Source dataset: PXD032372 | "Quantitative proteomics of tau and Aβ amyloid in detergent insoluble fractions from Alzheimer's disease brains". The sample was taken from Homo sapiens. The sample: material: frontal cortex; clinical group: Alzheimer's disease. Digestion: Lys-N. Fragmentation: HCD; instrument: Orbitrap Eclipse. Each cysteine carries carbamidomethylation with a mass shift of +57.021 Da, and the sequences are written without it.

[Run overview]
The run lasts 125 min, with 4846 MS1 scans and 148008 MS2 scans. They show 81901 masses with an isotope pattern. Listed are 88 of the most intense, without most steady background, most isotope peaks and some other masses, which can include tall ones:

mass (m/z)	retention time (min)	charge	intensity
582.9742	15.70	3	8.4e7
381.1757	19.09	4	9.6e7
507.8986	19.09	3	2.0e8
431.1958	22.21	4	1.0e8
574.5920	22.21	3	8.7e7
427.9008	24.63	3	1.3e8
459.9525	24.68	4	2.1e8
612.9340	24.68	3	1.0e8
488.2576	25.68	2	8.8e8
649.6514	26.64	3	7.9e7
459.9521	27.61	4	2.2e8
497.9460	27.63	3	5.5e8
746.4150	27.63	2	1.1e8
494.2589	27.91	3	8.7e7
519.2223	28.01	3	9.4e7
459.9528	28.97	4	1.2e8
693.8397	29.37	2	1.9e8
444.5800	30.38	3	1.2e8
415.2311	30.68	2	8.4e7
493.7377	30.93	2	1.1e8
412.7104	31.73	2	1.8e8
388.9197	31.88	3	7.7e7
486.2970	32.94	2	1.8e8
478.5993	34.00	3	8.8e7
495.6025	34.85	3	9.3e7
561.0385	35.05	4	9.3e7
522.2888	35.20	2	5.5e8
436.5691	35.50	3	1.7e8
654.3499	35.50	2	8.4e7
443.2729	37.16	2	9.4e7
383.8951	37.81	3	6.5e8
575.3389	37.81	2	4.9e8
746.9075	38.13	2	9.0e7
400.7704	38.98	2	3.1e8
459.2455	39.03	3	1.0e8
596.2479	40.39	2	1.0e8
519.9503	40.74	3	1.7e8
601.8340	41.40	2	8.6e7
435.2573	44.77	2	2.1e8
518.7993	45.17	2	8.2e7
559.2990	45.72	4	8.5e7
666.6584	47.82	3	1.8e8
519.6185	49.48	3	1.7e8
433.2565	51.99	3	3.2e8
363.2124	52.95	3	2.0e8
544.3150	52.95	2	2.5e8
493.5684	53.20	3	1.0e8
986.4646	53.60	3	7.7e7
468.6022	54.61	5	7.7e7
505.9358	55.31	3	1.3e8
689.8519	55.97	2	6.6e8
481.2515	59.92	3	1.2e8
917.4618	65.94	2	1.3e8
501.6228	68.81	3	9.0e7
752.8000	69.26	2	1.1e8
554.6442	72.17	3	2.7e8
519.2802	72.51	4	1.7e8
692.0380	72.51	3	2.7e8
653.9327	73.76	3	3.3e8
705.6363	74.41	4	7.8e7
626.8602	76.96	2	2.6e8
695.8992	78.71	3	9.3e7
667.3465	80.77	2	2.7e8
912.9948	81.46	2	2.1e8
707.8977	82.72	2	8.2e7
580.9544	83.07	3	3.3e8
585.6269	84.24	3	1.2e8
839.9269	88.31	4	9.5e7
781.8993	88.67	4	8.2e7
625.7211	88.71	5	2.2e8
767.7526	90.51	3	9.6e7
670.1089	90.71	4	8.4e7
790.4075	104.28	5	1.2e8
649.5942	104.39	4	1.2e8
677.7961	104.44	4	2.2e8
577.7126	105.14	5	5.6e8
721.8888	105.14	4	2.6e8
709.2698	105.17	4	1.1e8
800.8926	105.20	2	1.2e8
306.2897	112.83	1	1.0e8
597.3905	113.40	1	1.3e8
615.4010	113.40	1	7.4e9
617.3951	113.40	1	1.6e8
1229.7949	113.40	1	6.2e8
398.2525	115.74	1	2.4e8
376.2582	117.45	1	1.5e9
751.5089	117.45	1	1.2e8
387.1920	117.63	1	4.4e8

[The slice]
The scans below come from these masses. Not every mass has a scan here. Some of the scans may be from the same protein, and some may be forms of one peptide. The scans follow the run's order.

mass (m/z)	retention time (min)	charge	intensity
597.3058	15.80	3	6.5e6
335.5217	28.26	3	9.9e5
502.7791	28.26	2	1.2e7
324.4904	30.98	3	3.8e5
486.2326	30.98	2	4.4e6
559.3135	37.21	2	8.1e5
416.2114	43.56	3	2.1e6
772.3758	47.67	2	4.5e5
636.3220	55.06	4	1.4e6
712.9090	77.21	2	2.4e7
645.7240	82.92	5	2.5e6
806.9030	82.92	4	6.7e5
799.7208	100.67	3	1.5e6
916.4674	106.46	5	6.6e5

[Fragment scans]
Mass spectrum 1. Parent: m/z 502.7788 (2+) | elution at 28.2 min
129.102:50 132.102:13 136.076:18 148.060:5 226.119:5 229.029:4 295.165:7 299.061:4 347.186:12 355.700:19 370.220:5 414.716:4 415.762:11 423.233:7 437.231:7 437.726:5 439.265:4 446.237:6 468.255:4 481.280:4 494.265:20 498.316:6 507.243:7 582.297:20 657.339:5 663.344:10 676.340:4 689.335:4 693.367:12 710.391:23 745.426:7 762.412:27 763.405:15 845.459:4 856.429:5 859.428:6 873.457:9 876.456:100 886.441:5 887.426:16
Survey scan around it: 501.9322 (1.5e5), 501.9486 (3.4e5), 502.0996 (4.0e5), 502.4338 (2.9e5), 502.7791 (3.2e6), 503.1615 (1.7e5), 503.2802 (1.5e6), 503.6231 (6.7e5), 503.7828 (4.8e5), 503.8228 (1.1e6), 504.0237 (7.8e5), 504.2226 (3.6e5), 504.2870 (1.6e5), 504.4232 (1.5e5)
Ion assignments: 132.10 y1, 295.17 y2, 507.24 y4, 663.34 y5, 762.41 y6, 876.46 y7, 498.32 b4, 710.39 b6, 355.70 b6^2, 873.46 b7, 437.23 b7^2, 859.43 y7-17, 226.12 b2-17, 693.37 b6-17, 347.19 b6-17^2, 856.43 b7-17, 845.46 a7, 494.27 precursor-17^2, 370.22 int. NVR, 468.26 int. VRPD, 136.08 imm Y
Candidate: KNVRPDYL, high
Protein: Superoxide dismutase [Mn], mitochondrial (SOD2, P04179)

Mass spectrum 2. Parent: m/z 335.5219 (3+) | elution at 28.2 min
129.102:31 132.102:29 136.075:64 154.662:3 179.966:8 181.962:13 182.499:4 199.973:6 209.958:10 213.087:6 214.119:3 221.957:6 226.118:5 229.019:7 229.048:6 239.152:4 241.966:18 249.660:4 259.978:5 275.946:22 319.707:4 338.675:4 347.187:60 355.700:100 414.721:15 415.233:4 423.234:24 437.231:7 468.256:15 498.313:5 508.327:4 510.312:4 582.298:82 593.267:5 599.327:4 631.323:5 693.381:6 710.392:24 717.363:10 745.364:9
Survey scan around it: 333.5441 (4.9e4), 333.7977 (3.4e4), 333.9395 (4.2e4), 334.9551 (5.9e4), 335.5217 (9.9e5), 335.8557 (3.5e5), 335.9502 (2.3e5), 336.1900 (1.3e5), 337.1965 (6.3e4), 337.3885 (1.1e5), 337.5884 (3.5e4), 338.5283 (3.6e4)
Same neutral mass as scan 1, at another charge and at about the same time. Shared peaks include that scan's b4, b6, b6^2, b7^2 and y1.
Ion assignments: 132.10 y1, 498.31 b4, 249.66 b4^2, 710.39 b6, 355.70 b6^2, 437.23 b7^2, 226.12 b2-17, 347.19 b6-17^2, 213.09 int. PD, 214.12 int. NV, 468.26 int. VRPD, 136.08 imm Y
Candidate: KNVRPDYL, fairly high
Protein: Superoxide dismutase [Mn], mitochondrial (SOD2, P04179)

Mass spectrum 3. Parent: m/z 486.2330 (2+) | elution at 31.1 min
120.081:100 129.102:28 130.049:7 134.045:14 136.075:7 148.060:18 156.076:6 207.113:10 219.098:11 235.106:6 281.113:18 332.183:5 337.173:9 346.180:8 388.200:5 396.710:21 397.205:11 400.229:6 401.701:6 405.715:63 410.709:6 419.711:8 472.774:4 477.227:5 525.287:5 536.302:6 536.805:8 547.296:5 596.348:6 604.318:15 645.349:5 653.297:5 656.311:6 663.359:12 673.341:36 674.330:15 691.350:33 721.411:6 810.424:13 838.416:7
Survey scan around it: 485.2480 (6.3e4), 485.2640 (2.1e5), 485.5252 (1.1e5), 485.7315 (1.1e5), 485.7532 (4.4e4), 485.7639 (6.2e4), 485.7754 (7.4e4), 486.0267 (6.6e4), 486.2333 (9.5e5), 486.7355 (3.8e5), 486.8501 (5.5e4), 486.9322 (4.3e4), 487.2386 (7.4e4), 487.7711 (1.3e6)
Ion assignments: 134.05 y1, 281.11 y2, 400.23 b3, 547.30 b4, 604.32 b5, 691.35 b6, 346.18 b6^2, 838.42 b7, 419.71 b7^2, 673.34 b6-18, 674.33 b6-17, 337.17 b6-18^2, 410.71 b7-18^2, 663.36 a6, 810.42 a7, 477.23 precursor-18^2, 207.11 int. SF-28, 235.11 int. SF, 120.08 imm F
Candidate: KRDFGSFD, fairly high
Protein: Superoxide dismutase [Mn], mitochondrial (SOD2, P04179)

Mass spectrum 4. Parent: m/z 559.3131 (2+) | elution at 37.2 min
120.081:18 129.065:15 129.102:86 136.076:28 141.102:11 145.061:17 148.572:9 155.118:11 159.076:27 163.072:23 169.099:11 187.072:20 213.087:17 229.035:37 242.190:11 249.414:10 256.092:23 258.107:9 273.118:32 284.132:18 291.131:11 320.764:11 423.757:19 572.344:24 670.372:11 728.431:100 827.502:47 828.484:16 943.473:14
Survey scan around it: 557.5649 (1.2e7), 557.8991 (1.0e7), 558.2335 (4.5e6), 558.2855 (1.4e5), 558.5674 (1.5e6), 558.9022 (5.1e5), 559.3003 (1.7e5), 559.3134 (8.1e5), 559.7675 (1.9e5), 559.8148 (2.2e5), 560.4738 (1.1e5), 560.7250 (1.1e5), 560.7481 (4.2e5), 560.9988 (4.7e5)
Ion assignments: 163.07 y2, 291.13 y3, 242.19 b2, 572.34 b6, 728.43 b8, 827.50 b9, 145.06 y2-18, 273.12 y3-18
Candidate: KLTAASVGVQGS, fairly high
Protein: Superoxide dismutase [Mn], mitochondrial (SOD2, P04179)

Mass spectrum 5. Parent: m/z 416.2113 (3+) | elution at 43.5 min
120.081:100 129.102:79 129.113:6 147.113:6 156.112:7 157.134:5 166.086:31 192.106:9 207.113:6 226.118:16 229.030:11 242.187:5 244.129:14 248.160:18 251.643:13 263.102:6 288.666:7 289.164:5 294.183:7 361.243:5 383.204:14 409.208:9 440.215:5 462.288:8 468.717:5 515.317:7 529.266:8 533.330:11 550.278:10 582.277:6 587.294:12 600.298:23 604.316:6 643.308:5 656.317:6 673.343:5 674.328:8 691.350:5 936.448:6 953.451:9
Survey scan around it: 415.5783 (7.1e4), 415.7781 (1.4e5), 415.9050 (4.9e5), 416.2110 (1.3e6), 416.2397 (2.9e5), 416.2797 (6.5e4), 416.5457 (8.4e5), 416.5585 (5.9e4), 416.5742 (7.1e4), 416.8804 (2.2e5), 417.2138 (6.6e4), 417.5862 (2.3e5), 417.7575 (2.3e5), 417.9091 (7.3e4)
Against scan 3, the neutral mass is about 275.16 Da heavier. Recurring here: that scan's b5 and b6. Shifted by that mass: that scan's y1 to 409.21 (y3 here).
Ion assignments: 166.09 y1, 294.18 y2, 409.21 y3, 643.31 y5, 604.32 b5, 691.35 b6, 953.45 b8, 383.20 b3-17, 192.11 b3-17^2, 587.29 b5-17, 673.34 b6-18, 674.33 b6-17, 468.72 b8-17^2, 244.13 int. DK, 263.10 int. DF, 120.08 imm F, 129.11 imm R
Candidate: KRDFGSFDKF, high
Protein: Superoxide dismutase [Mn], mitochondrial (SOD2, P04179)

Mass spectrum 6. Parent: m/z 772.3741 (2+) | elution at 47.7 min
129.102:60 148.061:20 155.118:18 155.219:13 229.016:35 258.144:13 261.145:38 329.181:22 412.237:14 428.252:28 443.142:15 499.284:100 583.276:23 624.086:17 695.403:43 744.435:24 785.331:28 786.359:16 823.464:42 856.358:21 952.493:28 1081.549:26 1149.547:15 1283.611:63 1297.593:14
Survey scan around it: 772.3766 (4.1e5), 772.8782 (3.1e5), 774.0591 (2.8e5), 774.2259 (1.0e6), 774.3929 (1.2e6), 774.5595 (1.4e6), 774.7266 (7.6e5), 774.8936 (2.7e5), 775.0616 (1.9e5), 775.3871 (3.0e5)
Ion assignments: 148.06 y1, 261.15 y2, 258.14 b2, 329.18 b3, 428.25 b4, 499.28 b5, 695.40 b7, 823.46 b8, 412.24 b8^2, 952.49 b9, 1081.55 b10, 1283.61 b12
Candidate: KEAVAPVQEESDLE, high
Protein: Cytoplasmic dynein 1 intermediate chain 2 (DYNC1I2, Q13409)

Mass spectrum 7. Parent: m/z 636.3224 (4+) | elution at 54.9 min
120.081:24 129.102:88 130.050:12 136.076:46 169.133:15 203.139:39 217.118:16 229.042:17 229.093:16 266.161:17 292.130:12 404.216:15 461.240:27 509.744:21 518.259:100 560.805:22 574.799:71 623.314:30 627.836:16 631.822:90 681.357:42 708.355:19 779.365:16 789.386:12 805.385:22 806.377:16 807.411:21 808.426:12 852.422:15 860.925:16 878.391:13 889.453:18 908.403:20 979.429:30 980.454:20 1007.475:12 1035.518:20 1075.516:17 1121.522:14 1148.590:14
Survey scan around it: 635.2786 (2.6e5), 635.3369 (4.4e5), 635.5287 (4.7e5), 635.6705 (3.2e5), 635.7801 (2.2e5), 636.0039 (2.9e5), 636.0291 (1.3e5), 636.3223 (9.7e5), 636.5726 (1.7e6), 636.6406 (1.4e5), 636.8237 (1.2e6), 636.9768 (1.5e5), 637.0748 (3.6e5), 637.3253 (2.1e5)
Ion assignments: 203.14 y2, 805.39 y21^3, 266.16 b2, 708.36 b6, 404.22 b7^2, 461.24 b8^2, 1035.52 b9, 518.26 b9^2, 1148.59 b10, 574.80 b10^2, 631.82 b11^2, 681.36 b12^2, 860.93 b15^2, 509.74 b9-17^2, 623.31 b11-17^2, 852.42 b15-17^2, 229.09 int. NN, 292.13 int. YQ, 136.08 imm Y
Candidate: KHHAAYVNNLNVTEEKYQEALA, high
Protein: Superoxide dismutase [Mn], mitochondrial (SOD2, P04179)

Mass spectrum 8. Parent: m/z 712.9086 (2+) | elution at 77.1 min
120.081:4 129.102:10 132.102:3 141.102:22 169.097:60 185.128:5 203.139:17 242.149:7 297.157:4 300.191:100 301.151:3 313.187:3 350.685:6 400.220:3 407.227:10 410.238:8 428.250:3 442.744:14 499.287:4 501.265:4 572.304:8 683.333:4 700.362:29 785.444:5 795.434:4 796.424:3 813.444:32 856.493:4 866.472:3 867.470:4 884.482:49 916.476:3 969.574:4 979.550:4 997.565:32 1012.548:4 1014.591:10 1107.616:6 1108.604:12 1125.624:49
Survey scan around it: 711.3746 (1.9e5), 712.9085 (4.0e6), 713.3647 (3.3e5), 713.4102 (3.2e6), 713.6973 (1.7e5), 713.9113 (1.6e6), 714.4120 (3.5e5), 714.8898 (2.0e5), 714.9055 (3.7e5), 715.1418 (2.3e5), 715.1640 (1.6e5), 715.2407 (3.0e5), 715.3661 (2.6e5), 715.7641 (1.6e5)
Ion assignments: 132.10 y1, 203.14 y2, 300.19 y3, 428.25 y4, 301.15 b3, 400.22 b4, 501.27 b5, 572.30 b6, 700.36 b7, 350.69 b7^2, 813.44 b8, 407.23 b8^2, 884.48 b9, 442.74 b9^2, 997.57 b10, 499.29 b10^2, 1125.62 b11, 185.13 y2-18, 410.24 y4-18, 169.10 b2-17, 683.33 b7-17, 795.43 b8-18, 796.42 b8-17, 866.47 b9-18, 979.55 b10-18, 1107.62 b11-18, 1108.60 b11-17, 856.49 a9, 969.57 a10, 242.15 int. QI, 297.16 int. QPA, 313.19 int. AQI
Candidate: KGDVTAQIALQPAL, high
Protein: Superoxide dismutase [Mn], mitochondrial (SOD2, P04179)

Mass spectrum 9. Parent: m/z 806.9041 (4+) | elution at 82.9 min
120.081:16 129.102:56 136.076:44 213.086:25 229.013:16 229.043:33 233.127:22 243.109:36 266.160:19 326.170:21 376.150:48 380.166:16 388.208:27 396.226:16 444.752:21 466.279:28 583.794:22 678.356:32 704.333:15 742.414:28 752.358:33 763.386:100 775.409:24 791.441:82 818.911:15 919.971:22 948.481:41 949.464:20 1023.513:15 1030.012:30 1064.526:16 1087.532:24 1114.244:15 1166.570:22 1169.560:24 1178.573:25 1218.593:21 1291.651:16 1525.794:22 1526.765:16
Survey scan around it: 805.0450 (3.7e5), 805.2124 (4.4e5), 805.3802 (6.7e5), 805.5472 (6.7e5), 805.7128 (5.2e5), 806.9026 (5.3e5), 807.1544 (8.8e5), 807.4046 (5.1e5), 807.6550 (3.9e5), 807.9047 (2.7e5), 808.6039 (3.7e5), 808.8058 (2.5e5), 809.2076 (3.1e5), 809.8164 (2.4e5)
Ion assignments: 243.11 y2, 380.17 y3, 752.36 y6, 1064.53 y9, 1178.57 y10, 1291.65 y11, 1525.79 y13, 763.39 y13^2, 919.97 y16^2, 948.48 y17^2, 1030.01 y18^2, 1087.53 y19^2, 266.16 b2, 466.28 b4, 678.36 b6, 791.44 b7, 396.23 b7^2, 444.75 b8^2, 1166.57 b10, 583.79 b10^2, 818.91 y14-18^2, 213.09 int. PD, 326.17 int. LPD, 376.15 int. PYD, 388.21 int. LHH, 136.08 imm Y
Candidate: KHSLPDLPYDYGALEPHINAQIMQLHHS, high
Protein: Superoxide dismutase [Mn], mitochondrial (SOD2, P04179)

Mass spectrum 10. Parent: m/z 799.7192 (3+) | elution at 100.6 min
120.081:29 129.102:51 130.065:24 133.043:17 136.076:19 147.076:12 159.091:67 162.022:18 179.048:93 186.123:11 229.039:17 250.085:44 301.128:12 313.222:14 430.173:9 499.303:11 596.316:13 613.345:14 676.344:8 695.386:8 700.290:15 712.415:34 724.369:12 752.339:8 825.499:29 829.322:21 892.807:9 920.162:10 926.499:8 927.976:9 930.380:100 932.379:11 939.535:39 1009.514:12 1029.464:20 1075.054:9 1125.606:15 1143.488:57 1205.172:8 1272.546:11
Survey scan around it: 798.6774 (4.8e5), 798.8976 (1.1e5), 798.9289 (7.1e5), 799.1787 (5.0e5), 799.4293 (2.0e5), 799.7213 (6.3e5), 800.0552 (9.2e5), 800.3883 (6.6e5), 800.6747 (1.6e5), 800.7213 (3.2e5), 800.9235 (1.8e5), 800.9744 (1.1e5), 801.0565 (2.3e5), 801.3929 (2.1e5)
Ion assignments: 179.05 y1, 250.09 y2, 700.29 y5, 829.32 y6, 930.38 y7, 1029.46 y8, 1143.49 y9, 1272.55 y10, 313.22 b3, 499.30 b4, 613.35 b5, 712.42 b6, 825.50 b7, 939.54 b8, 1125.61 b9, 596.32 b5-17, 695.39 b6-17, 676.34 b11-17^2, 301.13 int. WN, 430.17 int. NWE, 133.04 imm C(cam), 136.08 imm Y, 159.09 imm W
Candidate: KAIWNVINWENVTERYMAC, high
Protein: Superoxide dismutase [Mn], mitochondrial (SOD2, P04179)

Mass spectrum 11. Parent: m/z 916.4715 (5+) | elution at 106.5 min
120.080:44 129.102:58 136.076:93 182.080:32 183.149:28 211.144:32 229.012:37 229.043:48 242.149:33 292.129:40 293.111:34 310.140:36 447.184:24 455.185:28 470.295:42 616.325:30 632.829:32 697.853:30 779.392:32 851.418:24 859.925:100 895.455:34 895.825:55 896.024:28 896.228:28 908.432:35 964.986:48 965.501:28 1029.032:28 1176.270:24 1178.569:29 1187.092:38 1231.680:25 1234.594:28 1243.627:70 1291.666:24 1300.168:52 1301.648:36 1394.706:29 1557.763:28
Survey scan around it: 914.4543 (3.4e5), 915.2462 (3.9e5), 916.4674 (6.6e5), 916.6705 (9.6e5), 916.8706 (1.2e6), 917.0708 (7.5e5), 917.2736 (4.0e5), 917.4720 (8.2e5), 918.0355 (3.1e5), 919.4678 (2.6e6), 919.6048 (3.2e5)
Ion assignments: 182.08 y1, 310.14 y2, 632.83 b11^2, 859.93 b15^2, 908.43 b16^2, 964.99 b17^2, 1029.03 b18^2, 1187.09 b22^2, 1243.63 b23^2, 1300.17 b24^2, 292.13 y2-18, 293.11 y2-17, 851.42 b15-17^2, 1178.57 b22-17^2, 1291.67 b24-17^2, 183.15 int. PL-28, 211.14 int. PL, 242.15 int. LQ, 455.19 int. PNQD, 136.08 imm Y
Candidate: KERGHLQIAACPNQDPLQGTTGLIPLLGIDVWEHAYYLQY, fairly high
Protein: Superoxide dismutase [Mn], mitochondrial (SOD2, P04179)

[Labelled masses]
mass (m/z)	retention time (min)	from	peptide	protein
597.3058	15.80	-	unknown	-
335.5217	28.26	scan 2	KNVRPDYL	SOD2
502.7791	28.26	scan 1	KNVRPDYL	SOD2
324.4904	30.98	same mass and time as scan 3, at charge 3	KRDFGSFD	SOD2
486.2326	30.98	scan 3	KRDFGSFD	SOD2
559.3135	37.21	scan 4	KLTAASVGVQGS	SOD2
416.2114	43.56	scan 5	KRDFGSFDKF	SOD2
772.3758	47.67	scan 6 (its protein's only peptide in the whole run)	KEAVAPVQEESDLE	DYNC1I2 (rests on one peptide)
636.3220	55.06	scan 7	KHHAAYVNNLNVTEEKYQEALA	SOD2
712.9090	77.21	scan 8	KGDVTAQIALQPAL	SOD2
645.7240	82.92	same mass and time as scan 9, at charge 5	KHSLPDLPYDYGALEPHINAQIMQLHHS	SOD2
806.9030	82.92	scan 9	KHSLPDLPYDYGALEPHINAQIMQLHHS	SOD2
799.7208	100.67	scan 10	KAIWNVINWENVTERYMAC	SOD2
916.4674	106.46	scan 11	KERGHLQIAACPNQDPLQGTTGLIPLLGIDVWEHAYYLQY	SOD2

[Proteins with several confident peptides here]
- Scans 1, 2, 3, 4, 5, 7, 8, 9, 10 and 11: 9 peptides of Superoxide dismutase [Mn], mitochondrial (SOD2, P04179). These scans cover residues 25-88, 122-131, 134-145 and 154-220 of its 222 residues.